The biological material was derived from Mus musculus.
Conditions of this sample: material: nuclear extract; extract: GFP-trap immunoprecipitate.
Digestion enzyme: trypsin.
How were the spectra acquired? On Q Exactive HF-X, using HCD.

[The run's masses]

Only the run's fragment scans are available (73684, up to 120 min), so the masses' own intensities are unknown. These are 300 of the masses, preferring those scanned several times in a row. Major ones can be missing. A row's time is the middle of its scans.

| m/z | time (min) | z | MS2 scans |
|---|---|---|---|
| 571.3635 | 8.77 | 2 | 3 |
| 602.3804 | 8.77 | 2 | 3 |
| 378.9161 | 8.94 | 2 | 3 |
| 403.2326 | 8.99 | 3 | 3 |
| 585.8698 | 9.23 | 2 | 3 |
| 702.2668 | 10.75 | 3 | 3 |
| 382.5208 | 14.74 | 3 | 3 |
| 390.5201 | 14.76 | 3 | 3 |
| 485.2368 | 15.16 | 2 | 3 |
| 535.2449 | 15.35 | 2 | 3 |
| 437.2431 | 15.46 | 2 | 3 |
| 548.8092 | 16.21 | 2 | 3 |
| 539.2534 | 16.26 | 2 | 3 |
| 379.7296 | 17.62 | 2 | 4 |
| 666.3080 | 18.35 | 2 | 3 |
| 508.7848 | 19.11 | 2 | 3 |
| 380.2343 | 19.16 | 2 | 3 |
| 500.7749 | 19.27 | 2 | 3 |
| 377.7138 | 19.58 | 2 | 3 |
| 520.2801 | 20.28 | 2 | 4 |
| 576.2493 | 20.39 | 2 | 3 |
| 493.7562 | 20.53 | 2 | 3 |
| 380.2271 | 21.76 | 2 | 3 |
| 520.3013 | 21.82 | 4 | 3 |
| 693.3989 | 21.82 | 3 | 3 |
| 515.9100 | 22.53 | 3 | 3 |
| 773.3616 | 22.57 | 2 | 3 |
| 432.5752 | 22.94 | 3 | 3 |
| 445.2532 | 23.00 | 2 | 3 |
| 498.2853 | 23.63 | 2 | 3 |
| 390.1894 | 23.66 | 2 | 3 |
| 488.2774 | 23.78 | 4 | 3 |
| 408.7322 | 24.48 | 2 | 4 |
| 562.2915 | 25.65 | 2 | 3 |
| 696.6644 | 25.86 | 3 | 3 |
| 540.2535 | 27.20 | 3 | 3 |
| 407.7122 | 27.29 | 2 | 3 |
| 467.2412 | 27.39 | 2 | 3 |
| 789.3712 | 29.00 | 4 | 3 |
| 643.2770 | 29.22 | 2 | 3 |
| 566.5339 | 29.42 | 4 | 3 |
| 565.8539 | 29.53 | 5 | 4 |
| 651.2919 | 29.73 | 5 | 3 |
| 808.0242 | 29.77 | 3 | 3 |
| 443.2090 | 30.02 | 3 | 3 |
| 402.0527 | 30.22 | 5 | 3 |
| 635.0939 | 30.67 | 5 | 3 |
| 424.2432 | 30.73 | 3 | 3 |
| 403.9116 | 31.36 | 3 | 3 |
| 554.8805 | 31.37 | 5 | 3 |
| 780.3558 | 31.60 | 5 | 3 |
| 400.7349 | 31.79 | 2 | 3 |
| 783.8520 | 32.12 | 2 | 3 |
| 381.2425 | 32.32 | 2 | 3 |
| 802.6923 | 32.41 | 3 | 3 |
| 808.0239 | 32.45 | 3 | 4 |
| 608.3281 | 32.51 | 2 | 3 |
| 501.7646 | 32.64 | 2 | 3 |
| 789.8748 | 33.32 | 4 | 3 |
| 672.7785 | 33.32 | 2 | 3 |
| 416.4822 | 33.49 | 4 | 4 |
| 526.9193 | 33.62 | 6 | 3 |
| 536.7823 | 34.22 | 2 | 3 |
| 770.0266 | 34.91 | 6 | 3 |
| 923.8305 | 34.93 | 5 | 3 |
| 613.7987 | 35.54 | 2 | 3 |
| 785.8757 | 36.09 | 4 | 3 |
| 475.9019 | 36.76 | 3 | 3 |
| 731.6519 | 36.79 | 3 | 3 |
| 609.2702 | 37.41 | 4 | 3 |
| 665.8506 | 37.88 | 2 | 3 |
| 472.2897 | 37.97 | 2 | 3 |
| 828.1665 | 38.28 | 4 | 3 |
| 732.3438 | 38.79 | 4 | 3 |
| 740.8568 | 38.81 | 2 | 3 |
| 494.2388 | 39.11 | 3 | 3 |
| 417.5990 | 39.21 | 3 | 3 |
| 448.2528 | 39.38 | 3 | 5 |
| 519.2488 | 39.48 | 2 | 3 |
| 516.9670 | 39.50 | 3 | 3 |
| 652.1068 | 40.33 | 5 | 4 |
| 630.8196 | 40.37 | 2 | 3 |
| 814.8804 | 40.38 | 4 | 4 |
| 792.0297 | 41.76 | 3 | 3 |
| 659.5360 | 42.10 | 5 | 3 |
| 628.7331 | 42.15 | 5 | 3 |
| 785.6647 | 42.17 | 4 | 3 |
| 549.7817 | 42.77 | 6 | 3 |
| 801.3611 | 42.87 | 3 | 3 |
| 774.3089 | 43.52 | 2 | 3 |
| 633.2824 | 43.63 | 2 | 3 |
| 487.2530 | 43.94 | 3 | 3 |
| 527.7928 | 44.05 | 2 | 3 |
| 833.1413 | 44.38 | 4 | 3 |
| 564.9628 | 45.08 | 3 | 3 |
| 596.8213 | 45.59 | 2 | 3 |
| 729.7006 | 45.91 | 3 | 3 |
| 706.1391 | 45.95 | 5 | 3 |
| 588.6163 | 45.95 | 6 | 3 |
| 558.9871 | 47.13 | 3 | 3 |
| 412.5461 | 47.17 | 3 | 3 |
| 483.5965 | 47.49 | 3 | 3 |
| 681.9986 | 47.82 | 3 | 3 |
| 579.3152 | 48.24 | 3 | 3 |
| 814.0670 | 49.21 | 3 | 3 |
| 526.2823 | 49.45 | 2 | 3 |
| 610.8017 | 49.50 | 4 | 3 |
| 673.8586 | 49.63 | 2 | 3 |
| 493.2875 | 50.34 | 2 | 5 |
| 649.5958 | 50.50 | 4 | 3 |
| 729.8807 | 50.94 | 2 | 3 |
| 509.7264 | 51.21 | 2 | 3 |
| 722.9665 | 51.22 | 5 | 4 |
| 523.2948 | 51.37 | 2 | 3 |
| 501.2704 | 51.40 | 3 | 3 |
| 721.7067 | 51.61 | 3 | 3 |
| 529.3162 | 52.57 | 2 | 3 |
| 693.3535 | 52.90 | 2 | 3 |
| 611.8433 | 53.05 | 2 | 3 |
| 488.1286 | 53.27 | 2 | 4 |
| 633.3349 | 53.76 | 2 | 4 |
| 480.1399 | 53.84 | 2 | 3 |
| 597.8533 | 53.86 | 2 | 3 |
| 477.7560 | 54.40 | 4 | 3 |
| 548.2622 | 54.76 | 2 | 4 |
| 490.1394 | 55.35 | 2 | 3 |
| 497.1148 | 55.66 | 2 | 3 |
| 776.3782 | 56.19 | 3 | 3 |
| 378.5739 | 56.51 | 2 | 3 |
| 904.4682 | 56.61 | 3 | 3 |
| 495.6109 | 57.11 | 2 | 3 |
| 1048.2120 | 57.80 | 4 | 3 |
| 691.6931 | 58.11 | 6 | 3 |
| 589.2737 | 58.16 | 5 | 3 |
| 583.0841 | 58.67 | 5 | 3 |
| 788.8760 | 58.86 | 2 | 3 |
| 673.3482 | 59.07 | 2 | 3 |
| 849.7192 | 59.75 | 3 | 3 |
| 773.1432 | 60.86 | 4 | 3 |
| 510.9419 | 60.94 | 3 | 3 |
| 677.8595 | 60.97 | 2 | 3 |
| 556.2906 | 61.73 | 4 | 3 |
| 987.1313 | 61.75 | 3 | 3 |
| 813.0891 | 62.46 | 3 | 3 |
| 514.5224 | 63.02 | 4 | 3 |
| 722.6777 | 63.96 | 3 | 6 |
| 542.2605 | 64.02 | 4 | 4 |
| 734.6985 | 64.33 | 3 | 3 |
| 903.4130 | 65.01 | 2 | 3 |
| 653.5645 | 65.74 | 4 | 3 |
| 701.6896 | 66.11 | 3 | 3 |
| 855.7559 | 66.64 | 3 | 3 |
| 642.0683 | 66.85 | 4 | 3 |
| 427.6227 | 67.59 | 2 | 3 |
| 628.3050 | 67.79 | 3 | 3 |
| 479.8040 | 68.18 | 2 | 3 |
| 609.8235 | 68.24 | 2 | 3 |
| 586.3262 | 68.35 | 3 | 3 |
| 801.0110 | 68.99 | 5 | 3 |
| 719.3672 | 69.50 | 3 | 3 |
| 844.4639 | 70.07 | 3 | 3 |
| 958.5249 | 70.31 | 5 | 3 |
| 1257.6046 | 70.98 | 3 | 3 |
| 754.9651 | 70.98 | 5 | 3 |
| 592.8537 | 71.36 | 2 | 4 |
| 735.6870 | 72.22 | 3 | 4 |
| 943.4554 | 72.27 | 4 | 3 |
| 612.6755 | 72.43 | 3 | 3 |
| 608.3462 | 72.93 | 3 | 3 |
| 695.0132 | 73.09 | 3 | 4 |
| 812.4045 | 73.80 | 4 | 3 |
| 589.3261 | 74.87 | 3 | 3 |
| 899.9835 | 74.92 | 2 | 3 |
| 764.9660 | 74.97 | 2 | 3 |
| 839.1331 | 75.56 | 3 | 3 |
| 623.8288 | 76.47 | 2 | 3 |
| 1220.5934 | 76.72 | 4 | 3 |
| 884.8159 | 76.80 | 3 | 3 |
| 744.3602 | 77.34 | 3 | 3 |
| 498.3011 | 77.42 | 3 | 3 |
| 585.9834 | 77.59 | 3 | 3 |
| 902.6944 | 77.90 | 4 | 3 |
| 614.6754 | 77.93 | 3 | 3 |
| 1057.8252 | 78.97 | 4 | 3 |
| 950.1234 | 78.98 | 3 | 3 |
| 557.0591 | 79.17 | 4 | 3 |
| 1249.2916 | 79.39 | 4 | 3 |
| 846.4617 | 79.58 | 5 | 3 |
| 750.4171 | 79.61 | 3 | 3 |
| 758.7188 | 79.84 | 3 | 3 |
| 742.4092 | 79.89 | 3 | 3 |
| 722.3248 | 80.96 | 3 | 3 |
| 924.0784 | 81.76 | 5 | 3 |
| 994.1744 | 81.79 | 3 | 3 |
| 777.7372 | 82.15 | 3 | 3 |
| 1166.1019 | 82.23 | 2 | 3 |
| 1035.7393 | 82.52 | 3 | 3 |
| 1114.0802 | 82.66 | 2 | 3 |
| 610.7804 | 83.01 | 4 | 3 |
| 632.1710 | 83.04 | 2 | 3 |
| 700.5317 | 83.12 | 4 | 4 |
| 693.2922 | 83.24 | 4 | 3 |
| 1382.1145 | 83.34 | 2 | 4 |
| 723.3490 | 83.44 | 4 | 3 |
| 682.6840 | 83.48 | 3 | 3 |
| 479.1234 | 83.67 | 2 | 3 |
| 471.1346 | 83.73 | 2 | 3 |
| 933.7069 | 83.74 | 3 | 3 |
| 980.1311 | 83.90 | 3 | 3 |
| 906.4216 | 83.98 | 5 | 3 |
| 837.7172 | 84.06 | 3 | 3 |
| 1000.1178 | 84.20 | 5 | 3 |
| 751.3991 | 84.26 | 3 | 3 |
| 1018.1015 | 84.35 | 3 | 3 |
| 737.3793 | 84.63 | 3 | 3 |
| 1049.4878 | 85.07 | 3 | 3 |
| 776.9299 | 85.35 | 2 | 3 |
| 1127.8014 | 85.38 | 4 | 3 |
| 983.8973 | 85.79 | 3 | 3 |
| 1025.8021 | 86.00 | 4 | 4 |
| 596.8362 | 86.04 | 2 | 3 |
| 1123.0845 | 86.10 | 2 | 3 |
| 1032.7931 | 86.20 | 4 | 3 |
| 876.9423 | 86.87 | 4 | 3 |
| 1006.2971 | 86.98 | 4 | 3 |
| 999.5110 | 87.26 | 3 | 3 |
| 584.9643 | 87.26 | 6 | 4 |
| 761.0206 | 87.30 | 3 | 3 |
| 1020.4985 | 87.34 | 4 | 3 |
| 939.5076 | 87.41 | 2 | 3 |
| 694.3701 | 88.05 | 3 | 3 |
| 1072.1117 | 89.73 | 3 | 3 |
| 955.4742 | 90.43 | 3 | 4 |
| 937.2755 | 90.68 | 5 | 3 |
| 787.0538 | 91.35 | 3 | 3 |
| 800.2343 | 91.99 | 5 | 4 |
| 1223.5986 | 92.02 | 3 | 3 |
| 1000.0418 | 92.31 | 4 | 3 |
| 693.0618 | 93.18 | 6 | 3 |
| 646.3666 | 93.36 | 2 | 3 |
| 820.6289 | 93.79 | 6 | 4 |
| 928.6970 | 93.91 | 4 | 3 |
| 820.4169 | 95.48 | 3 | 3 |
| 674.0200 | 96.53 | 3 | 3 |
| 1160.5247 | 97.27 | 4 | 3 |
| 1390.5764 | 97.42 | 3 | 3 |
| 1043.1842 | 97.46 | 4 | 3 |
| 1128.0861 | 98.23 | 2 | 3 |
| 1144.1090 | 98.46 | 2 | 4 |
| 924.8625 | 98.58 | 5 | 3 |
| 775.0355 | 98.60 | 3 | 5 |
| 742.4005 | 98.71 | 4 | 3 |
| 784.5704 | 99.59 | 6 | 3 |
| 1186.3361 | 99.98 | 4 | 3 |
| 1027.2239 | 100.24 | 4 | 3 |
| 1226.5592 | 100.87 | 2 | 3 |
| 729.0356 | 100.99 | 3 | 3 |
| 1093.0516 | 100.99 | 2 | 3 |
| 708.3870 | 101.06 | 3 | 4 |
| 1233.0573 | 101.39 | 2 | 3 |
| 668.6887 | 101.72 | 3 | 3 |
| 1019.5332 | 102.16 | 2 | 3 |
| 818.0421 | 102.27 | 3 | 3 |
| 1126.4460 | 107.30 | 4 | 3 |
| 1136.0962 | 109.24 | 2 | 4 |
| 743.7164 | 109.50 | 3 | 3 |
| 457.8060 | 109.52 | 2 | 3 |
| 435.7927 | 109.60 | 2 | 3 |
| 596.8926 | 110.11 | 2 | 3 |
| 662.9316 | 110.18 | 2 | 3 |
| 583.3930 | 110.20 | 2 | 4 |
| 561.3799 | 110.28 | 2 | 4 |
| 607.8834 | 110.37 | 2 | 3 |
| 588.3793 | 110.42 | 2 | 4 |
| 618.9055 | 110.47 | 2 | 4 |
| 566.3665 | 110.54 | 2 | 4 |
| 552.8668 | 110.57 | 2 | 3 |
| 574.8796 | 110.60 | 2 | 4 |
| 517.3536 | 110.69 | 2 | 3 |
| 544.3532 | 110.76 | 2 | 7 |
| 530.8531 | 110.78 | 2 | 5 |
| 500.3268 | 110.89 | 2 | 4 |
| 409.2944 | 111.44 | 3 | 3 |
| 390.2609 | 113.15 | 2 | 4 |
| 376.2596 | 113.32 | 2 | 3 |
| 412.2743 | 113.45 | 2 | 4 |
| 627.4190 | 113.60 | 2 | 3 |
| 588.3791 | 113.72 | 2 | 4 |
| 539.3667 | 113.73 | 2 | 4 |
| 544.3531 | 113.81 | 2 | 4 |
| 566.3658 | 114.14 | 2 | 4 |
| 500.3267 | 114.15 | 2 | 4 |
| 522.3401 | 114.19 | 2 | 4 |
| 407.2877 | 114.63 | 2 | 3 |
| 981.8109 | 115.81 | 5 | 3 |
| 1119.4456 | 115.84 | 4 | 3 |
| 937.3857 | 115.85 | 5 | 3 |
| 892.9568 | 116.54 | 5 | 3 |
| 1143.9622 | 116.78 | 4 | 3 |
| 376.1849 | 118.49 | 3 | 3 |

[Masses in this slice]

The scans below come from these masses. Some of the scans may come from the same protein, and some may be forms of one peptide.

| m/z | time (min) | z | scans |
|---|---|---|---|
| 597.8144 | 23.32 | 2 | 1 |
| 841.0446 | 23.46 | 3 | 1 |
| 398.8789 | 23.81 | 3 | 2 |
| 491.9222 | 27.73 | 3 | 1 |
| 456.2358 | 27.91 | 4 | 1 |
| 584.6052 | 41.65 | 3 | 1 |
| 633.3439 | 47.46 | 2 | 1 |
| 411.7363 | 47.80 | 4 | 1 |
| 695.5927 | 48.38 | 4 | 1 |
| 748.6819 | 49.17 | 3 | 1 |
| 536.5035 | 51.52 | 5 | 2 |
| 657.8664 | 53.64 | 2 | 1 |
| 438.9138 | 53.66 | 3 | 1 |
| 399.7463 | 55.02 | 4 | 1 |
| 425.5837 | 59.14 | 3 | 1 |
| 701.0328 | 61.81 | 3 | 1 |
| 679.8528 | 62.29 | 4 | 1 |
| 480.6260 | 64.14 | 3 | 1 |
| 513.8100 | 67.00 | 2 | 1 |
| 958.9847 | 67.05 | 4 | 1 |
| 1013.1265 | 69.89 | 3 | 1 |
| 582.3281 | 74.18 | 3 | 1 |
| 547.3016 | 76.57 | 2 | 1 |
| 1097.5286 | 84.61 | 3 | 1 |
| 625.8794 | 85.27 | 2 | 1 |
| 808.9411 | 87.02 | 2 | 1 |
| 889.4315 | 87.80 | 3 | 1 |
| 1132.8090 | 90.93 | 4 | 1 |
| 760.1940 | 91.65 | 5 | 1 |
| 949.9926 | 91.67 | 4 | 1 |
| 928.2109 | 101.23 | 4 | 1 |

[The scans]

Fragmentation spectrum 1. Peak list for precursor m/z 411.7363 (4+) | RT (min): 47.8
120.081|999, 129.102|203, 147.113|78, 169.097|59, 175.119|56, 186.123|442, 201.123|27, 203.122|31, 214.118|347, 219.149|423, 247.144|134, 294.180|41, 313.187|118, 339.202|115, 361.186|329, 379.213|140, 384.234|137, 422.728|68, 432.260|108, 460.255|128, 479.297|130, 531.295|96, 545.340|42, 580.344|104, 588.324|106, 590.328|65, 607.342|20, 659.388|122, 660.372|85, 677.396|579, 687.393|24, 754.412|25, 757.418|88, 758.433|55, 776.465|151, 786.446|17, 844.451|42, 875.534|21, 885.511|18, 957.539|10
Ions assigned:
b2-NH3²⁺ 120.081
y1 175.119
y6²⁺ 379.213
b3 384.234
y7²⁺ 422.728
y4 545.340
b5 588.324
y5 660.372
b6 687.393
y6 757.418
y7 844.451
y8 957.539
Shortlist:
- RVQFGVLSPDELKR 0.99
Protein: DNA-directed RNA polymerase II subunit RPB1 (Polr2a, P08775)
Another precursor seems to contribute: FVNVVPTFGKK (3+), giving y1 147.113, b2 247.144, b3 361.186, b4 460.255, y4 479.297, y5 580.344, y6 677.396, y7 776.465, y8 875.534

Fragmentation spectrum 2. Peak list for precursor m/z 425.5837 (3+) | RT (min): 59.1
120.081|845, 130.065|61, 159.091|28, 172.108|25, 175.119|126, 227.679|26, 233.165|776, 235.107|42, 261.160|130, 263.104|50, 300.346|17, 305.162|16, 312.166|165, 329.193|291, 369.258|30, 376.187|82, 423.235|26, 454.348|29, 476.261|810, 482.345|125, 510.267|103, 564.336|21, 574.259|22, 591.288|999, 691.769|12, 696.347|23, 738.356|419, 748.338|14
Ions assigned:
b2-NH3²⁺ 120.081
Imm-W 159.091
y1 175.119
b4-NH3²⁺ 233.165
y2-NH3 305.162
b3 369.258
y3 423.235
a4 454.348
b4 482.345
y4 510.267
y5 696.347
Shortlist:
- VRILPWSTFR 0.99
Protein: DNA-directed RNA polymerase II subunit RPB1 (Polr2a, P08775)
Another precursor seems to contribute: LFDFPGR (2+), giving b2 261.160, y3 329.193, b3 376.187, y4 476.261, y5 591.288, y6 738.356

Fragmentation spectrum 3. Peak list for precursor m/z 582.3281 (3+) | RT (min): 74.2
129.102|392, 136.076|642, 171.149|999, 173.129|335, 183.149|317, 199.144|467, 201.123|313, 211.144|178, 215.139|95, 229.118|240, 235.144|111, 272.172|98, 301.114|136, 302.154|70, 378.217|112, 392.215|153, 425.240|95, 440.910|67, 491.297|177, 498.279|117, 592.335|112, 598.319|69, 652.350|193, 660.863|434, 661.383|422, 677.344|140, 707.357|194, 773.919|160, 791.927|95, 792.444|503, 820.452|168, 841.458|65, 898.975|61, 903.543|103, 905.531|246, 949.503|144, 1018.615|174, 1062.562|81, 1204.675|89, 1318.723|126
Ions assigned:
y1-H2O 129.102
a2 171.149
b2 199.144
int(ENG) 301.114
int(IMG) 302.154
y3 378.217
y4 491.297
b6 598.319
y14²⁺ 773.919
y7 792.444
y8 905.531
y9 1018.615
y11 1204.675
y12 1318.723
Shortlist:
- VVVENGELIMGILCKK 0.99
Protein: DNA-directed RNA polymerase II subunit RPB1 (Polr2a, P08775)

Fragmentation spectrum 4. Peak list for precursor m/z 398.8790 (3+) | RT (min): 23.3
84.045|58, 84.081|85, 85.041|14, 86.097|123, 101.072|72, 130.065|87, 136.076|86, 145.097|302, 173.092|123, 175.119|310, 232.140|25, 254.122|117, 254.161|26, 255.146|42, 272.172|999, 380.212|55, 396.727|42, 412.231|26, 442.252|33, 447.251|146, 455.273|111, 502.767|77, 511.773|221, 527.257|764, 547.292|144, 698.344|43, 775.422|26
Ions assigned:
Imm-E-H2O 84.045
Imm-L/I 86.097
Imm-Q 101.072
Imm-Y 136.076
a2 145.097
b2 173.092
y1 175.119
y6²⁺ 396.727
y3-NH3 442.252
y7²⁺ 447.251
y8-H2O²⁺ 502.767
y8²⁺ 511.773
y9²⁺ 547.292
y6-NH3 775.422
Shortlist:
- TAETGYIQRR 0.99
Protein: DNA-directed RNA polymerase II subunit RPB1 (Polr2a, P08775)

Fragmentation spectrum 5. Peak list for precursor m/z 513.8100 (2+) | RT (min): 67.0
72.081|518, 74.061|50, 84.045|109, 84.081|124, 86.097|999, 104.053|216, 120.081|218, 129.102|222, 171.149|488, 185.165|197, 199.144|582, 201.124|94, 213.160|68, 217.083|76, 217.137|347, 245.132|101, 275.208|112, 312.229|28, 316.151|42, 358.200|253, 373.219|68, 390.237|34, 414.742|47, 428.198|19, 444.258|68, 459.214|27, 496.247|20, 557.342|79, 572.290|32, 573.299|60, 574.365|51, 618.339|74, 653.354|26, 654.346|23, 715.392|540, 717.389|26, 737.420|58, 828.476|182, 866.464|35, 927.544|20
Ions assigned:
Imm-V 72.081
Imm-L/I 86.097
a2 171.149
int(VL-CO) 185.165
b2 199.144
int(VL) 213.160
b3 312.229
y6²⁺ 358.200
y7²⁺ 414.742
int(LPCN) 428.198
y5 618.339
y6 715.392
y7 828.476
y8 927.544
Shortlist:
- VVLPCNLLR 0.95
Protein: DNA-directed RNA polymerase II subunit RPB1 (Polr2a, P08775)

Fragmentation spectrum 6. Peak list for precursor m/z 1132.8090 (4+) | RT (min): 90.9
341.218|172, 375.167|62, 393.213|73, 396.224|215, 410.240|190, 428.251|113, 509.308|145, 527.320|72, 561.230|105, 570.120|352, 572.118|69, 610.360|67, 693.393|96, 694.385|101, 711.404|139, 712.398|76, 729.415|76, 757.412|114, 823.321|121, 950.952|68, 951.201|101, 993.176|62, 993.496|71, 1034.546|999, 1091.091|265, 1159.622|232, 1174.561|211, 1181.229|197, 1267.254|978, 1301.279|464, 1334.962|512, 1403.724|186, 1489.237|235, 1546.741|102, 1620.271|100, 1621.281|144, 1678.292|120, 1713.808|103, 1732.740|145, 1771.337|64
Ions assigned:
b3 341.218
int(PYN) 375.167
b4-H2O 410.240
b4 428.251
b5-H2O 509.308
b5 527.320
int(PYNAD) 561.230
b6-H2O 610.360
b7-H2O 711.404
b7-NH3 712.398
b7 729.415
y13²⁺ 757.412
y26³⁺ 993.176
y18²⁺ 1034.546
y19²⁺ 1091.091
y20²⁺ 1159.622
y26²⁺ 1489.237
y27²⁺ 1546.741
Shortlist:
- LNLSVTTPYNADFDGDEMNLHLPQSLETRAEIQELAMVPR 0.90
Protein: DNA-directed RNA polymerase II subunit RPB1 (Polr2a, P08775)

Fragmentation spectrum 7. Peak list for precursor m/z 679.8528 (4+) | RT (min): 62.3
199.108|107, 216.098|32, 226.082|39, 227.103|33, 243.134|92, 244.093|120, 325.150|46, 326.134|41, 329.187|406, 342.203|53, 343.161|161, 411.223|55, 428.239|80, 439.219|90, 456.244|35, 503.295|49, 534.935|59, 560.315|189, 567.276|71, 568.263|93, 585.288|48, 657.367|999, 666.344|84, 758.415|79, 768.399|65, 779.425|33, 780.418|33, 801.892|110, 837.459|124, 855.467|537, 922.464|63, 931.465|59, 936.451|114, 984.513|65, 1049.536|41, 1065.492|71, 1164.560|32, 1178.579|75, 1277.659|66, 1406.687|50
Ions assigned:
int(PT) 199.108
a2 216.098
b2-H2O 226.082
int(EP) 227.103
int(IE) 243.134
b2 244.093
b3-H2O 325.150
b3-NH3 326.134
y6²⁺ 329.187
int(VIE) 342.203
b3 343.161
y8²⁺ 428.239
b4-NH3 439.219
b4 456.244
y4 503.295
y5 560.315
b5-H2O 567.276
b5-NH3 568.263
b5 585.288
y6 657.367
b6-H2O 666.344
y7 758.415
b7-H2O 779.425
b7-NH3 780.418
b14-NH3²⁺ 801.892
y8-H2O 837.459
y8 855.467
b16-H2O²⁺ 922.464
b16²⁺ 931.465
y9 984.513
Shortlist:
- QDVIEVIEKAHNNELEPTPGNTLR 0.90
Protein: DNA-directed RNA polymerase II subunit RPB1 (Polr2a, P08775)

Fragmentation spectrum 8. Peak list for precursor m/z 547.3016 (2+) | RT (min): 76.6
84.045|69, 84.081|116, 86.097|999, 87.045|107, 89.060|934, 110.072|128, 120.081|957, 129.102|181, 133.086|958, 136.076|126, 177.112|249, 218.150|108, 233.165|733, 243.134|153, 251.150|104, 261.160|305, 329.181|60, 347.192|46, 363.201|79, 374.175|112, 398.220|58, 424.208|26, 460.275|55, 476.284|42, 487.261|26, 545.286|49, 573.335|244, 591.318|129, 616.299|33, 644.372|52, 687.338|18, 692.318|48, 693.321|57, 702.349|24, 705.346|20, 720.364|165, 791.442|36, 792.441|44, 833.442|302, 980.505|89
Ions assigned:
Imm-E-H2O 84.045
Imm-K-NH3 84.081
Imm-L/I 86.097
Imm-F 120.081
y1-H2O 129.102
y2 218.150
a2 233.165
int(LE) 243.134
b2 261.160
y3-H2O 329.181
y3 347.192
int(LEM) 374.175
y4 460.275
int(LEML) 487.261
y5 591.318
y6-H2O 702.349
y6 720.364
y7 833.442
y8 980.505
Shortlist:
- LFLEMLEAK 0.99
Protein: Steroid hormone receptor ERR2 (Esrrb, Q61539) (or a close relative)

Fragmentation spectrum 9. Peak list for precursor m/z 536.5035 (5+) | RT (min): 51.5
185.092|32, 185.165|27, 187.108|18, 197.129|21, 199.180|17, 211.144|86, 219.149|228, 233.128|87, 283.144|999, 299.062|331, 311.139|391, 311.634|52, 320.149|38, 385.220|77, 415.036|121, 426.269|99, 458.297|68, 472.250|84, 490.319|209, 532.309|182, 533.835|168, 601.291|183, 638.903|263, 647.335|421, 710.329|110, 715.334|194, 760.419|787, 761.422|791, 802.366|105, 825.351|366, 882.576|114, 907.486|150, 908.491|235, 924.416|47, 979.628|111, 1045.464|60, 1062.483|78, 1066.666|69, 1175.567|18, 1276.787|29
Ions assigned:
b3 385.220
y12³⁺ 426.269
y4 458.297
b4 472.250
y9²⁺ 490.319
y10²⁺ 533.835
b5 601.291
y12²⁺ 638.903
b6 715.334
b7 802.366
y8 882.576
y9 979.628
b9-NH3 1045.464
b9 1062.483
y10 1066.666
b10 1175.567
y12 1276.787
Shortlist:
- RLDSENSPYLNLPISPPAKKPLTK 0.99
Protein: Steroid hormone receptor ERR2 (Esrrb, Q61539)
Another precursor seems to contribute: YFIDSANLK (2+), giving b2 311.139, y5 532.309, y6 647.335, y7 760.419, y8 907.486

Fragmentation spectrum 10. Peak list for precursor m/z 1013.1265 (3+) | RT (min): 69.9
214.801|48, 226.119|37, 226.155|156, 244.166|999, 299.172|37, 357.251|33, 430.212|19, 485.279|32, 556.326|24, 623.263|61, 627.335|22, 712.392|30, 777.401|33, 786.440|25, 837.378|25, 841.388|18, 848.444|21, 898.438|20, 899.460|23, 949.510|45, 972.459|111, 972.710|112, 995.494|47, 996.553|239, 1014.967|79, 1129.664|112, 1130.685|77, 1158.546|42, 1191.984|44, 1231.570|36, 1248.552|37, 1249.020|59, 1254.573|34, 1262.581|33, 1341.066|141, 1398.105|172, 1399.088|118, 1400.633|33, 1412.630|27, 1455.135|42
Ions assigned:
y2-H2O 226.155
y2 244.166
int(LNA) 299.172
y3 357.251
int(MLNA) 430.212
b5 623.263
y7 786.440
y8 949.510
b21²⁺ 1191.984
b24²⁺ 1341.066
y26²⁺ 1455.135
Shortlist:
- KSYEDCTSGIM[Oxidation]E[Dehydrated]DSAIKCEYMLNAIPK 0.05
- KSYEDCTSGIM[Oxidation]EDSAIKCE[Dehydrated]YMLNAIPK 0.05
- KSYEDCTSGIM[Oxidation]EDS[Dehydrated]AIKCEYMLNAIPK 0.05
- KSYEDCTS[Dehydrated]GIM[Oxidation]EDSAIKCEYMLNAIPK 0.05
Protein: Steroid hormone receptor ERR2 (Esrrb, Q61539), if the peptide is right

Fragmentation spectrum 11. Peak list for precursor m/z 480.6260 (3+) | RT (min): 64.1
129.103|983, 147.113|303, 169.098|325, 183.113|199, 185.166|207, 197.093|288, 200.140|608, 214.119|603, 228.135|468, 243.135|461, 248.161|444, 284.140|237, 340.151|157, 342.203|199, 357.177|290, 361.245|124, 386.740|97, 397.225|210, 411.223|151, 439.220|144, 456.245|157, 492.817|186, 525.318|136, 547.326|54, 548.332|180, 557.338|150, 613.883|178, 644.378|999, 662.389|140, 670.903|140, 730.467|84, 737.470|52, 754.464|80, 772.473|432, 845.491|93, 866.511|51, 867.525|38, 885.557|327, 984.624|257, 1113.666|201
Ions assigned:
y1-H2O 129.103
y1 147.113
b2-NH3 197.093
int(NL-CO) 200.140
b2 214.119
int(NL) 228.135
int(LE) 243.135
y2 248.161
int(PW) 284.140
int(LEV) 342.203
int(NLE) 357.177
y3 361.245
y6²⁺ 386.740
int(PWI) 397.225
b4-NH3 439.220
b4 456.245
y8²⁺ 492.817
int(IKPW) 525.318
y4 547.326
y9-H2O²⁺ 548.332
y9²⁺ 557.338
y10²⁺ 613.883
y5 644.378
y11-NH3²⁺ 662.389
y11²⁺ 670.903
y6-H2O 754.464
y6 772.473
y7 885.557
y8 984.624
y9 1113.666
Shortlist:
- VNLEVIKPWITK 0.99
Protein: Serine/arginine repetitive matrix protein 1 (Srrm1, Q52KI8)

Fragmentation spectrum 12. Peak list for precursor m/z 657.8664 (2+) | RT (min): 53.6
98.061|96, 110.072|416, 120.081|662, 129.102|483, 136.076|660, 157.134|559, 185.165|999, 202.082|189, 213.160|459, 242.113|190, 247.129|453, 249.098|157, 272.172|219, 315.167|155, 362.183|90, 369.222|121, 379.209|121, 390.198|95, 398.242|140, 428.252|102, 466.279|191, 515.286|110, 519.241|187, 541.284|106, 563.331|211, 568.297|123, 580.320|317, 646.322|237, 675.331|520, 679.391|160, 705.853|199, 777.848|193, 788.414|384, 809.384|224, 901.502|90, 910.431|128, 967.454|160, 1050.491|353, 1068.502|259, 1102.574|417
Ions assigned:
y1-H2O 129.102
a2 185.165
b2 213.160
int(SNL) 315.167
y3 390.198
int(NLLG) 398.242
int(SNLL) 428.252
y4 519.241
y6 675.331
y7 788.414
y8 901.502
y10 1102.574
Shortlist:
- IVSNLLGVEQDK 0.99
Protein: Steroid hormone receptor ERR2 (Esrrb, Q61539)

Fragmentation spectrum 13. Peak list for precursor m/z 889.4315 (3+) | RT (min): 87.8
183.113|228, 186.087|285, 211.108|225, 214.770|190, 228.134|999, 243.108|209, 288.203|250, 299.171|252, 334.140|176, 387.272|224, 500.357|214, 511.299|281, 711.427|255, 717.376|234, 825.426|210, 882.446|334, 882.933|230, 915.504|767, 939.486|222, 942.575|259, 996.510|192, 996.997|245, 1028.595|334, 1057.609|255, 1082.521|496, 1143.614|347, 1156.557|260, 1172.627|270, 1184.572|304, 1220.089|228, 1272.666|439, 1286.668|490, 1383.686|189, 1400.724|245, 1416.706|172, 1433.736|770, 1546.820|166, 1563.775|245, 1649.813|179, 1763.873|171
Ions assigned:
int(NA) 186.087
b2-NH3 211.108
b2 228.134
int(NAG) 243.108
y2 288.203
b3 299.171
y3 387.272
y4 500.357
y12²⁺ 717.376
y14²⁺ 825.426
y15²⁺ 882.446
y8 942.575
y17²⁺ 996.510
y9 1057.609
y19²⁺ 1082.521
y10 1172.627
y21²⁺ 1184.572
y22²⁺ 1220.089
y11 1286.668
y12-NH3 1416.706
y12 1433.736
y13 1546.820
y14 1649.813
y15 1763.873
Shortlist:
- INAGFGDDLNCIFNDDNAEKLVLR 0.99
Protein: DNA-directed RNA polymerase II subunit RPB1 (Polr2a, P08775)

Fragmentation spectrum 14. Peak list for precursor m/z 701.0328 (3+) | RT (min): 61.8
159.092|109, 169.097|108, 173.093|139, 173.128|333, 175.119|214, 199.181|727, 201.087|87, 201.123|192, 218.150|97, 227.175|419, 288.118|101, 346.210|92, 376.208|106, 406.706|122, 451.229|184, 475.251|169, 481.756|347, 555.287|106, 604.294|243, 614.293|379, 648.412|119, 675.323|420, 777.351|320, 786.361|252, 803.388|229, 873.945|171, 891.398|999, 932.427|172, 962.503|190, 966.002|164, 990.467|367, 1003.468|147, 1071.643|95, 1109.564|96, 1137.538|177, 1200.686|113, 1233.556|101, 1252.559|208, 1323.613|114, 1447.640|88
Ions assigned:
Imm-W 159.092
a2 199.181
y2-NH3 201.123
y2 218.150
b2 227.175
y3 346.210
y4 475.251
y5 604.294
y6 675.323
y7-NH3 786.361
y7 803.388
y8 932.427
y9 1003.468
y11 1233.556
y13 1447.640
Shortlist:
- IILWKDVTEAEQAEEQAK 0.99
Protein: Transducin beta-like protein 3 (Tbl3, Q8C4J7)
Another precursor seems to contribute: HKQPALTADFVNYYFER (3+), giving y1 175.119, y3 451.229, y4 614.293, y5 777.351, y6 891.398, b9 962.503, y7 990.467, y8 1137.538, y9 1252.559

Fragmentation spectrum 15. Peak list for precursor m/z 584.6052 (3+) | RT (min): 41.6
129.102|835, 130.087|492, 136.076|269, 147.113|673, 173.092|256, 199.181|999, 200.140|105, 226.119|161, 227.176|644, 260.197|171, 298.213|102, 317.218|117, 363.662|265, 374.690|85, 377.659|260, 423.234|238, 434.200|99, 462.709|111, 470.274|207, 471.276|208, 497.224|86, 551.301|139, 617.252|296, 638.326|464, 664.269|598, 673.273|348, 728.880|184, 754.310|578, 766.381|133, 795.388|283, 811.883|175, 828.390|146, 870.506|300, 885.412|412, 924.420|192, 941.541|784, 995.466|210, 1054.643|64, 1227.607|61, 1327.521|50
Ions assigned:
y1-H2O 129.102
y1-NH3 130.087
y1 147.113
y2 260.197
b6²⁺ 377.659
b7²⁺ 434.200
b8²⁺ 462.709
b9-H2O²⁺ 497.224
b5 617.252
b13-H2O²⁺ 664.269
b13²⁺ 673.273
b6 754.310
y15²⁺ 811.883
y8 828.390
y9 885.412
b8 924.420
b13-H2O 1327.521
Shortlist:
- [Acetyl]-SSEDRHLGSSCGSFIK 0.99
Protein: Steroid hormone receptor ERR2 (Esrrb, Q61539)
Another precursor seems to contribute: LLASTLVHSVK (2+), giving b2 227.176, b3 298.213, y4 470.274, y8 870.506, y9 941.541

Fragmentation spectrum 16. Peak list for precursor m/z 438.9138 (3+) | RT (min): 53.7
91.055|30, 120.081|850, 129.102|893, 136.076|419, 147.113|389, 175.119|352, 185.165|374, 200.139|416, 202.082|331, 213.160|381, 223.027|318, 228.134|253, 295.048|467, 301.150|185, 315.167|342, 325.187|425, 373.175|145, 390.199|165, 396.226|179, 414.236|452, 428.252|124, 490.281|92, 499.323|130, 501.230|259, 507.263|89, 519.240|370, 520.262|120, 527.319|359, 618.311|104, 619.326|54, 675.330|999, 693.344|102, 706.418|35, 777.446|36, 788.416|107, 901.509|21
Same neutral mass as scan 12, in a different charge state and at about the same time. Recurring here: that scan's b2, y3, y4, y6 and y7.
Ions assigned:
y1-H2O 129.102
y1 147.113
a2 185.165
int(NL-CO) 200.139
int(SN) 202.082
b2 213.160
int(NL) 228.134
int(VSN) 301.150
int(SNL) 315.167
y3-NH3 373.175
y3 390.199
b4-H2O 396.226
b4 414.236
int(SNLL) 428.252
a5 499.323
y4-H2O 501.230
y4 519.240
b5 527.319
y5 618.311
y6 675.330
y7 788.416
Shortlist:
- IVSNLLGVEQDK 0.99
Protein: Steroid hormone receptor ERR2 (Esrrb, Q61539)

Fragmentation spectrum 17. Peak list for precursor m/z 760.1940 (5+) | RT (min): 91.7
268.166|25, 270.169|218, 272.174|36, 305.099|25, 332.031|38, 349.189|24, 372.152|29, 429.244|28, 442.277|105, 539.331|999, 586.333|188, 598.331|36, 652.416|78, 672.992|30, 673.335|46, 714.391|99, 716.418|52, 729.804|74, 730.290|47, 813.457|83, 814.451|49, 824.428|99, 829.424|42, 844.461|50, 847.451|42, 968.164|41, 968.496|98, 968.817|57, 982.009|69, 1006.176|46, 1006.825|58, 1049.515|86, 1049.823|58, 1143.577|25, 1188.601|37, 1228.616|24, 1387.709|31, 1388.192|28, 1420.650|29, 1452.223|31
Ions assigned:
int(LPG) 268.166
y5²⁺ 270.169
y2 272.174
b3 372.152
y4 442.277
y5 539.331
y6 652.416
b27³⁺ 968.164
b27³⁺ isotope 968.496
b28³⁺ 1006.176
b21²⁺ 1143.577
b14 1420.650
Shortlist:
- NEQNGAAAHVIAEDVKLLQFHVATMVDNELPGLPR 0.90
Protein: DNA-directed RNA polymerase II subunit RPB1 (Polr2a, P08775)

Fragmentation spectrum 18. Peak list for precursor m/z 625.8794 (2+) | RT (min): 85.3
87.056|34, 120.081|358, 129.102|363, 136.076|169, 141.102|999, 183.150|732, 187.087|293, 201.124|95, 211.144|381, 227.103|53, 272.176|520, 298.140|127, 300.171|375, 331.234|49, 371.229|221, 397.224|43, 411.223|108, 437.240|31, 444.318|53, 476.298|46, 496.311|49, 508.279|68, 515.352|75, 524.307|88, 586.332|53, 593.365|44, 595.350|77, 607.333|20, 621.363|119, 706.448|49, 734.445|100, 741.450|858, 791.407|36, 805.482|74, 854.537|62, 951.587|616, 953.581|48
Ions assigned:
y1-H2O 129.102
int(PL-CO) 183.150
y2-NH3 201.124
int(PL) 211.144
int(PE) 227.103
a2 272.176
int(PEA) 298.140
b2 300.171
y3 331.234
y7²⁺ 371.229
b3 397.224
int(LPEA) 411.223
int(PLPE) 437.240
y4 444.318
y9²⁺ 476.298
int(PLPEA) 508.279
y5 515.352
int(PEALL) 524.307
int(PLPEAL) 621.363
y7 741.450
y8 854.537
y9 951.587
Shortlist:
- LWPLPEALLAK 0.99
Protein: Transducin beta-like protein 3 (Tbl3, Q8C4J7)

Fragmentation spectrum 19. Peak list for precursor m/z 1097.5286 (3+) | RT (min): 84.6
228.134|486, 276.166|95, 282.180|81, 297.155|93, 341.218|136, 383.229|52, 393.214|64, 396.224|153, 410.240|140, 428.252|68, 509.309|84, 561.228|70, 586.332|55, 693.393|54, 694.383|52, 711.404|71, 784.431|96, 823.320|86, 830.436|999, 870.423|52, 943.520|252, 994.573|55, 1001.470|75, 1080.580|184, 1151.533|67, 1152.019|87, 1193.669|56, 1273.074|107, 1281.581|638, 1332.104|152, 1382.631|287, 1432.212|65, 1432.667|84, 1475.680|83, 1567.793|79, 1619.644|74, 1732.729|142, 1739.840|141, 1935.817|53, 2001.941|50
Relative to scan 6, the neutral mass is about 1237.64 Da lighter. The peaks in common include scan 6's b3 and b4. Moved by the same mass, divided by the ion's charge: scan 6's y26²⁺ to 870.423 (y15²⁺ here).
Ions assigned:
b2 228.134
y2 276.166
b3 341.218
b4-H2O 410.240
b4 428.252
b5-H2O 509.309
int(PYNAD) 561.228
b7-H2O 711.404
y7 830.436
y15²⁺ 870.423
y8 943.520
y17²⁺ 1001.470
y9 1080.580
y20²⁺ 1151.533
y10 1193.669
y22-NH3²⁺ 1273.074
y22²⁺ 1281.581
y23²⁺ 1332.104
y24²⁺ 1382.631
y26²⁺ 1475.680
y13 1567.793
y15 1739.840
y17 2001.941
Shortlist:
- LNLSVTTPYNADFDGDEMNLHLPQSLETR 0.99
Protein: DNA-directed RNA polymerase II subunit RPB1 (Polr2a, P08775)

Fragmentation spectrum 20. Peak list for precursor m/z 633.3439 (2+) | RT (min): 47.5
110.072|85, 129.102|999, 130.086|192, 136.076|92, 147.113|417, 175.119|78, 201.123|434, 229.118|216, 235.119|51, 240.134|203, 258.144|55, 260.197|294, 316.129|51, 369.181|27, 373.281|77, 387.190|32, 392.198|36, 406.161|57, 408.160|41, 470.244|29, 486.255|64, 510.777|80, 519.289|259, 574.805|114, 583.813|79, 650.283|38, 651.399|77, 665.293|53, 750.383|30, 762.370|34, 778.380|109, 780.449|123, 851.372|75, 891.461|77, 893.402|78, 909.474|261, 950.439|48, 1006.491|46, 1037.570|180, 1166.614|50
Ions assigned:
y1-H2O 129.102
y1-NH3 130.086
y1 147.113
a2 201.123
b2 229.118
int(EK-H2O) 240.134
int(EK) 258.144
y2 260.197
y3 373.281
int(EKE) 387.190
int(FMI) 392.198
int(EEF) 406.161
int(EFM) 408.160
b4 486.255
y8-NH3²⁺ 510.777
y8²⁺ 519.289
y9-H2O²⁺ 574.805
y9²⁺ 583.813
b6 762.370
y7-H2O 891.461
b7 893.402
y7 909.474
b8 1006.491
y8 1037.570
y9 1166.614
Shortlist:
- VEKEEFMILK 0.99
Protein: Steroid hormone receptor ERR2 (Esrrb, Q61539)

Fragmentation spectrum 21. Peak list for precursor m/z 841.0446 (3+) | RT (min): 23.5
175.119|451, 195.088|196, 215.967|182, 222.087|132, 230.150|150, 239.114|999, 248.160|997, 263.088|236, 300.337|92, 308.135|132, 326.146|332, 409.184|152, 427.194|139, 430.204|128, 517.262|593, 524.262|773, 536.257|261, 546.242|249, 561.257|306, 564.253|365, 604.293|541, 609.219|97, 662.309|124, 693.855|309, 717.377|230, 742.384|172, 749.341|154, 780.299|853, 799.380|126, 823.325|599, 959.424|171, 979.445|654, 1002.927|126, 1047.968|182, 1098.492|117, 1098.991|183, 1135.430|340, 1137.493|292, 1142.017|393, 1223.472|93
Ions assigned:
y2-H2O 230.150
b2 239.114
y2 248.160
b3-H2O 308.135
b3 326.146
b4-H2O 409.184
b4 427.194
y5 517.262
a5 536.257
b5-H2O 546.242
b5 564.253
y6 604.293
y13²⁺ 693.855
y7 717.377
b17²⁺ 959.424
y18²⁺ 979.445
y19²⁺ 1047.968
y20²⁺ 1098.492
y20²⁺ isotope 1098.991
b10 1135.430
b21²⁺ 1137.493
y21²⁺ 1142.017
Shortlist:
- THSTHPDDEDSGPYKHISPGDTK 0.90
Protein: DNA-directed RNA polymerase II subunit RPB1 (Polr2a, P08775)

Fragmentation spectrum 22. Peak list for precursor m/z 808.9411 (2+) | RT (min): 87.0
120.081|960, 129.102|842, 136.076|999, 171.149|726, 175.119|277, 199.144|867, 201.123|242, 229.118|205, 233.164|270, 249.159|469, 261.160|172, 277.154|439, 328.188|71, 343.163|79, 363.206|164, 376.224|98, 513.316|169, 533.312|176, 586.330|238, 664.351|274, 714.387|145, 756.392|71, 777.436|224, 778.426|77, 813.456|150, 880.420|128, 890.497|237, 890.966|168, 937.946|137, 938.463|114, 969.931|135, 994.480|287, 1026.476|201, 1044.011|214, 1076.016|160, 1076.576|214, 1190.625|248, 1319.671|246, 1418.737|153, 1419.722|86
Against scan 3, the neutral mass is about 128.09 Da lighter. Recurring here: scan 3's b2. Shifted by that mass: that scan's y4 to 363.206 (y3 here), y7 to 664.351 (y6 here), y8 to 777.436 (y7 here), y11 to 1076.576 (y10 here), y12 to 1190.625 (y11 here).
Ions assigned:
y1-H2O 129.102
a2 171.149
b2 199.144
int(VVE) 328.188
int(VEN) 343.163
y3 363.206
y5 533.312
y6 664.351
y7 777.436
y10 1076.576
y11 1190.625
y12 1319.671
y13 1418.737
Shortlist:
- VVVENGELIMGILCK 0.99
Protein: DNA-directed RNA polymerase II subunit RPB1 (Polr2a, P08775)

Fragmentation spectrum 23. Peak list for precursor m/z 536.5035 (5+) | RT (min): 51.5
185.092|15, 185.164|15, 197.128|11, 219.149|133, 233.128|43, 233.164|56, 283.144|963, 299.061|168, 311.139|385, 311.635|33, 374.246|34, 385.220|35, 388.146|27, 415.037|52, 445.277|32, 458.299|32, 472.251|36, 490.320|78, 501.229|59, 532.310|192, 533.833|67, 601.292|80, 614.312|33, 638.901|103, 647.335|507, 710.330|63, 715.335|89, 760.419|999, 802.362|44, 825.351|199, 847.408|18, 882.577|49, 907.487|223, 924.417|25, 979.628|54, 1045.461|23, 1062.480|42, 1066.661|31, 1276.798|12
The same precursor as scan 9 and at about the same time. Shared peaks include that scan's y4, y8, y9, y9²⁺, y10, y10²⁺, y12 and y12²⁺.
Ions assigned:
b3 385.220
y4 458.299
b4 472.251
y9²⁺ 490.320
y10²⁺ 533.833
b5 601.292
y12²⁺ 638.901
b6 715.335
b7 802.362
y8 882.577
y9 979.628
b9-NH3 1045.461
b9 1062.480
y10 1066.661
y12 1276.798
Shortlist:
- RLDSENSPYLNLPISPPAKKPLTK 0.90
Protein: Steroid hormone receptor ERR2 (Esrrb, Q61539)
Another precursor seems to contribute: YFIDSANLK (2+), giving b2 311.139, y4 445.277, y5 532.310, y6 647.335, y7 760.419, y8 907.487

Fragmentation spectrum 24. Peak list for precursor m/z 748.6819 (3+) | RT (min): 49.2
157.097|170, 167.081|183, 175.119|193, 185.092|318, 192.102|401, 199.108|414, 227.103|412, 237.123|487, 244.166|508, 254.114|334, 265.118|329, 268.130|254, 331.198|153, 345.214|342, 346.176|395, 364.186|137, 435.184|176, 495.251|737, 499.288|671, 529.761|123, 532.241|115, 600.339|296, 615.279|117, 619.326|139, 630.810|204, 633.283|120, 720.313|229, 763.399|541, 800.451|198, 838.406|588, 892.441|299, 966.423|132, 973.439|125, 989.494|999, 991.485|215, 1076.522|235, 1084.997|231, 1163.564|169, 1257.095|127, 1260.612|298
Ions assigned:
y3-H2O²⁺ 157.097
int(SP-H2O) 167.081
int(SP) 185.092
int(TP) 199.108
int(PE) 227.103
a2 237.123
y2 244.166
b2 265.118
y3 331.198
y9²⁺ 495.251
y5 499.288
y10-H2O²⁺ 529.761
b5-H2O 532.241
y6 600.339
y12²⁺ 630.810
y7 763.399
y8 892.441
b9-H2O 966.423
y9 989.494
y10 1076.522
y11 1163.564
y12 1260.612
Shortlist:
- YTPTSPSYSPSSPEYTPASPK 0.99
Protein: DNA-directed RNA polymerase II subunit RPB1 (Polr2a, P08775)

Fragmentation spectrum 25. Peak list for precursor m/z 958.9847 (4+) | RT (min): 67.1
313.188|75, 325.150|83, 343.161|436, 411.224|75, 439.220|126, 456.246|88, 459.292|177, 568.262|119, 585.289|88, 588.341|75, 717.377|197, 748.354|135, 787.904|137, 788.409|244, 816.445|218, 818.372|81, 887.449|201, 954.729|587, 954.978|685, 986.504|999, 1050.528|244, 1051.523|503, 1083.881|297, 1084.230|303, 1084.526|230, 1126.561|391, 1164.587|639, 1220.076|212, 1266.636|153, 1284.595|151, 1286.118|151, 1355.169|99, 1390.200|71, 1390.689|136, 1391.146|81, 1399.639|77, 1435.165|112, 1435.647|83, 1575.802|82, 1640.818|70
Relative to scan 7, this peptide measures about 1116.53 Da heavier. The peaks in common include that scan's b3, b4 and b5. Moved by the same mass, divided by the ion's charge: scan 7's y6²⁺ to 887.449 (y15²⁺ here), y8²⁺ to 986.504 (y17²⁺ here).
Ions assigned:
b3-H2O 325.150
b3 343.161
b4-NH3 439.220
b4 456.246
b5-NH3 568.262
b5 585.289
y15²⁺ 887.449
prec-NH3⁴⁺ 954.729
prec-NH3⁴⁺ isotope 954.978
y17²⁺ 986.504
y27³⁺ 1050.528
y29³⁺ 1126.561
b21²⁺ 1164.587
y22²⁺ 1286.118
y24²⁺ 1390.200
Shortlist:
- QDVIEVIEKAHNNELEPTPGNTLRQTFENQVNR 0.90
Protein: DNA-directed RNA polymerase II subunit RPB1 (Polr2a, P08775)
Another precursor seems to contribute: NGSFWRPPPLNPYLHGMSEEQETEAFVEEPSKK (4+), giving y4 459.292, y6 717.377, b6 748.354, y7 816.445, b11 1266.636

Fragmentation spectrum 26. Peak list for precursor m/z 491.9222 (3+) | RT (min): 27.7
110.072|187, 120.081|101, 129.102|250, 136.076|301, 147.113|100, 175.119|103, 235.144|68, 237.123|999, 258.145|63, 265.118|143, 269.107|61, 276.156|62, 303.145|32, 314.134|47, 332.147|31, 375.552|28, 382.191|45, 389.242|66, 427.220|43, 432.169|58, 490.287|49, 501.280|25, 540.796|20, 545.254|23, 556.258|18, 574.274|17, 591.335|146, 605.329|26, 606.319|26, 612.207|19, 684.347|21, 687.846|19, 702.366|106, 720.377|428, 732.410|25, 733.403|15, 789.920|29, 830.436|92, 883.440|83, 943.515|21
Ions assigned:
Imm-H 110.072
y1-H2O 129.102
Imm-Y 136.076
y1 147.113
a2 235.144
int(MHL) 382.191
int(YMH) 432.169
y9²⁺ 540.796
int(YMHL) 545.254
y5 605.329
y10²⁺ 606.319
y11²⁺ 687.846
y7 830.436
y8 943.515
Shortlist:
- VYMHLPQTDNKK 0.99
Protein: DNA-directed RNA polymerase II subunit RPB1 (Polr2a, P08775)
Another precursor seems to contribute: TYETTLEK (2+), giving b2 265.118, y2 276.156, y3 389.242, y4 490.287, y5 591.335, y6 720.377, y7 883.440

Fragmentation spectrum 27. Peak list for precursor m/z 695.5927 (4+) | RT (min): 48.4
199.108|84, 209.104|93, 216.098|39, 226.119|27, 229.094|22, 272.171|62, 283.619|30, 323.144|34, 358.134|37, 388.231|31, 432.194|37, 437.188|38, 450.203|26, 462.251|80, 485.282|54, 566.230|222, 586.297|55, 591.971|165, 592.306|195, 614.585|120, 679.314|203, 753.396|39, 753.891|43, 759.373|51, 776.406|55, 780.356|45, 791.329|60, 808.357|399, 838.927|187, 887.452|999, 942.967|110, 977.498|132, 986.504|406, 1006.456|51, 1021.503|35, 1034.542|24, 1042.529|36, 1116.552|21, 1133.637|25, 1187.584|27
Ions assigned:
int(PT) 199.108
b2 209.104
int(NT) 216.098
int(NN) 229.094
b5²⁺ 283.619
b3 323.144
int(NNE) 358.134
y3 388.231
b4 437.188
int(NTLR) 485.282
b5 566.230
y15³⁺ 591.971
y15³⁺ isotope 592.306
b6 679.314
y12²⁺ 753.396
y12²⁺ isotope 753.891
y6 759.373
b7-NH3 791.329
b7 808.357
y14²⁺ 838.927
y15²⁺ 887.452
y17-H2O²⁺ 977.498
y17²⁺ 986.504
b9 1006.456
Shortlist:
- AHNNELEPTPGNTLRQTFENQVNR 0.90
Protein: DNA-directed RNA polymerase II subunit RPB1 (Polr2a, P08775)

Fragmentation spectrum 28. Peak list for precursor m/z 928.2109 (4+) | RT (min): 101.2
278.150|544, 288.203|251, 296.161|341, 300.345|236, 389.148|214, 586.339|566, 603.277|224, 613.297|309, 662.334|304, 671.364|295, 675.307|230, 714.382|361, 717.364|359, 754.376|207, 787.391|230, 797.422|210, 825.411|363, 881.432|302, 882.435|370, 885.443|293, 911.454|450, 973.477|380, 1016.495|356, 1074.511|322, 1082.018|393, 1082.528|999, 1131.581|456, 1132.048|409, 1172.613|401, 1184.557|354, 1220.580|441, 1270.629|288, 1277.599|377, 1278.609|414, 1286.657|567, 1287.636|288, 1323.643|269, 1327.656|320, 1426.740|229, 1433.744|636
Compared with scan 13, this peptide measures about 1043.54 Da heavier. Shared peaks include that scan's y10, y11, y12, y12²⁺, y14²⁺, y15²⁺, y19²⁺ and y21²⁺.
Ions assigned:
y2 288.203
int(MEQ) 389.148
b5 603.277
y12²⁺ 717.364
b7 787.391
y14²⁺ 825.411
y15²⁺ 882.435
y19²⁺ 1082.528
y10 1172.613
y21²⁺ 1184.557
y11 1286.657
y12 1433.744
Shortlist:
- LTMEQIAEKINAGFGDDLNCIFNDDNAEKLVLR 0.90
Protein: DNA-directed RNA polymerase II subunit RPB1 (Polr2a, P08775)

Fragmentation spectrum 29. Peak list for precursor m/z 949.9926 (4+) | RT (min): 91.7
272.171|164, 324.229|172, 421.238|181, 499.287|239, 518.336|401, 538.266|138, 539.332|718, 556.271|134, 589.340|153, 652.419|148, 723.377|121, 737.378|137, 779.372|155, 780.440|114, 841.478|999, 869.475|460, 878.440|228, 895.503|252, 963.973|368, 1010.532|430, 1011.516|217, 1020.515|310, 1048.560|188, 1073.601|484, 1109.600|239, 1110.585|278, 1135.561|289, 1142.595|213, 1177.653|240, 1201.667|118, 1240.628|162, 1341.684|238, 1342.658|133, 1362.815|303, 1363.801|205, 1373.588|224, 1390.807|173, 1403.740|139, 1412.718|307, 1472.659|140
The same neutral mass as scan 17, in a different charge state and at about the same time. The peaks in common include that scan's y2, y5 and y6.
Ions assigned:
y2 272.171
y5 539.332
y6 652.419
y8 895.503
y9 1010.532
y10 1109.600
y32³⁺ 1142.595
y11 1240.628
y12 1341.684
y13 1412.718
Shortlist:
- NEQNGAAAHVIAEDVKLLQFHVATMVDNELPGLPR 0.90
Protein: DNA-directed RNA polymerase II subunit RPB1 (Polr2a, P08775)

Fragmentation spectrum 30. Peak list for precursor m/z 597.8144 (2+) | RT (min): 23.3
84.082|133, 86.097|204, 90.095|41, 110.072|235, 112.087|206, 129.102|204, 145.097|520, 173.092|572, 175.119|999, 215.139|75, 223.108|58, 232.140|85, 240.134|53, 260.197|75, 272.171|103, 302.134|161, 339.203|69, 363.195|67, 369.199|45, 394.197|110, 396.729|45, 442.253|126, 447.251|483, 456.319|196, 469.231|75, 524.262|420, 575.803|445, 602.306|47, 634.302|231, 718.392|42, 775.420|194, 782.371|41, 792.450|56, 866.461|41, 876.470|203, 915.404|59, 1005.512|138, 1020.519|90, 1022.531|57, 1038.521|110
The same neutral mass as scan 4, at another charge and at about the same time. Shared peaks include scan 4's b2, y1, y6²⁺ and y7²⁺.
Ions assigned:
Imm-L/I 86.097
Imm-R-NH3 112.087
a2 145.097
b2 173.092
y1 175.119
b3 302.134
y6²⁺ 396.729
y3-NH3 442.253
y7²⁺ 447.251
y5-NH3 718.392
y6-NH3 775.420
y6 792.450
y7-NH3 876.470
y8-NH3 1005.512
b9 1020.519
y8 1022.531
Shortlist:
- TAETGYIQRR 0.90
Protein: DNA-directed RNA polymerase II subunit RPB1 (Polr2a, P08775)

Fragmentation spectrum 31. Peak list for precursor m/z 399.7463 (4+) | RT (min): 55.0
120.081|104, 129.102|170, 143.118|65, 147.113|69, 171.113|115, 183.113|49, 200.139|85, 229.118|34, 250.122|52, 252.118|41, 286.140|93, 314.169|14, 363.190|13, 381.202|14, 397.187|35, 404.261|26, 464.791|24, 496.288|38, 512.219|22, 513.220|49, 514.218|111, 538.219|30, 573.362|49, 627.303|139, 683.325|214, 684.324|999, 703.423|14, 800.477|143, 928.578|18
Compared with scan 11, the neutral mass is about 156.10 Da heavier. Moved by the same mass, divided by the ion's charge: scan 11's y2 to 404.261 (y3 here), y4 to 703.423 (y5 here), y5 to 800.477 (y6 here), y6 to 928.578 (y7 here), y6²⁺ to 464.791 (y7²⁺ here).
Ions assigned:
y3 404.261
y7²⁺ 464.791
y5 703.423
y6 800.477
y7 928.578
Shortlist:
- VNLEVIKPWITKR 0.90
Protein: Serine/arginine repetitive matrix protein 1 (Srrm1, Q52KI8)

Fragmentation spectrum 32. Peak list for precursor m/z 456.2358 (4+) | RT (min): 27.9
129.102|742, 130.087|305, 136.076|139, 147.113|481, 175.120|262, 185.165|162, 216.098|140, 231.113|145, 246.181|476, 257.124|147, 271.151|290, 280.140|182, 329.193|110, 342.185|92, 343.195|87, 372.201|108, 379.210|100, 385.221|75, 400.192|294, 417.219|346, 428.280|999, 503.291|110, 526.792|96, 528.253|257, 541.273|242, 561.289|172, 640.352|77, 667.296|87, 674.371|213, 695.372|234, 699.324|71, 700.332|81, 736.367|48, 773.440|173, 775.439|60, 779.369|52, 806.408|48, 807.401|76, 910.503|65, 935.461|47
Ions assigned:
y1-H2O 129.102
y1-NH3 130.087
y1 147.113
y2 246.181
b2 271.151
int(AAH) 280.140
y3-H2O 343.195
a3 372.201
int(AAHV) 379.210
b3 400.192
y10²⁺ 526.792
b4 528.253
y5 561.289
y6 674.371
b6 699.324
y7 773.440
y8 910.503
Shortlist:
- RNEQNGAAAHVIAEDVK 0.99
Protein: DNA-directed RNA polymerase II subunit RPB1 (Polr2a, P08775)

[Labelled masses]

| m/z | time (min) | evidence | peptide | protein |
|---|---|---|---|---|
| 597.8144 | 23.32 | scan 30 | TAETGYIQRR | Polr2a |
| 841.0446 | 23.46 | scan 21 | THSTHPDDEDSGPYKHISPGDTK | Polr2a |
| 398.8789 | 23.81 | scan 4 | TAETGYIQRR | Polr2a |
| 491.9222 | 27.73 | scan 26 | VYMHLPQTDNKK | Polr2a |
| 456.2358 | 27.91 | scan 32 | RNEQNGAAAHVIAEDVK | Polr2a |
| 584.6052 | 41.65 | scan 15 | [Acetyl]-SSEDRHLGSSCGSFIK | Esrrb |
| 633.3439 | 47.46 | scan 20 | VEKEEFMILK | Esrrb |
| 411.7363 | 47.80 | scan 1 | RVQFGVLSPDELKR | Polr2a |
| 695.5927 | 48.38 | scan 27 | AHNNELEPTPGNTLRQTFENQVNR | Polr2a |
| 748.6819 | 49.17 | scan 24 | YTPTSPSYSPSSPEYTPASPK | Polr2a |
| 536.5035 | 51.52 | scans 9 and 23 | RLDSENSPYLNLPISPPAKKPLTK | Esrrb |
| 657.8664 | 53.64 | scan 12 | IVSNLLGVEQDK | Esrrb |
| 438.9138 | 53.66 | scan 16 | IVSNLLGVEQDK | Esrrb |
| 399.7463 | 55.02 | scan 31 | VNLEVIKPWITKR | Srrm1 |
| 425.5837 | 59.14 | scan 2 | VRILPWSTFR | Polr2a |
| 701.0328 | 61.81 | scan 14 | IILWKDVTEAEQAEEQAK | Tbl3 |
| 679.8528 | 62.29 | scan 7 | QDVIEVIEKAHNNELEPTPGNTLR | Polr2a |
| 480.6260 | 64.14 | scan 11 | VNLEVIKPWITK | Srrm1 |
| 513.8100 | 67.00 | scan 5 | VVLPCNLLR | Polr2a |
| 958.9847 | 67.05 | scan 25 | QDVIEVIEKAHNNELEPTPGNTLRQTFENQVNR | Polr2a |
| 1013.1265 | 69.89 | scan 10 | KSYEDCTSGIM[Oxidation]E[Dehydrated]DSAIKCEYMLNAIPK (only a guess) | Esrrb, if the peptide is right |
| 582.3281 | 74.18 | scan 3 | VVVENGELIMGILCKK | Polr2a |
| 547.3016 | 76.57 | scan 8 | LFLEMLEAK | Esrrb (or a close relative) |
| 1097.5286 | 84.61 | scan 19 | LNLSVTTPYNADFDGDEMNLHLPQSLETR | Polr2a |
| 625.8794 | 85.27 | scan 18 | LWPLPEALLAK | Tbl3 |
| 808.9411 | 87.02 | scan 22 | VVVENGELIMGILCK | Polr2a |
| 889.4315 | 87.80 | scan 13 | INAGFGDDLNCIFNDDNAEKLVLR | Polr2a |
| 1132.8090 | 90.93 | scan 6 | LNLSVTTPYNADFDGDEMNLHLPQSLETRAEIQELAMVPR | Polr2a |
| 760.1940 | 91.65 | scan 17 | NEQNGAAAHVIAEDVKLLQFHVATMVDNELPGLPR | Polr2a |
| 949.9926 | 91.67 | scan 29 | NEQNGAAAHVIAEDVKLLQFHVATMVDNELPGLPR | Polr2a |
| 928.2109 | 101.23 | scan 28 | LTMEQIAEKINAGFGDDLNCIFNDDNAEKLVLR | Polr2a |

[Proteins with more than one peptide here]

- Scans 1, 2, 3, 4, 5, 6, 7, 13, 17, 19, 21, 22, 24, 25, 26, 27, 28, 29, 30 and 32: 18 peptides of DNA-directed RNA polymerase II subunit RPB1 (Polr2a, P08775). These scans cover residues 20-33, 292-327, 474-523, 605-643, 711-743, 854-863, 977-985, 1226-1258, 1307-1318 and 1839-1859 of its 1970 residues.
- Scans 8, 9, 12, 15, 16, 20 and 23: 5 peptides of Steroid hormone receptor ERR2 (Esrrb, Q61539). These scans cover residues 2-17, 188-223, 336-345 and 424-432 of its 433 residues. 1 of the peptides could also come from a close relative. Scan 10 may belong here too.
- Scans 11 and 31: 2 peptides of Serine/arginine repetitive matrix protein 1 (Srrm1, Q52KI8). These scans cover residues 43-55 of its 946 residues.
- Scans 14 and 18: 2 peptides of Transducin beta-like protein 3 (Tbl3, Q8C4J7). These scans cover residues 448-458 and 629-646 of its 801 residues.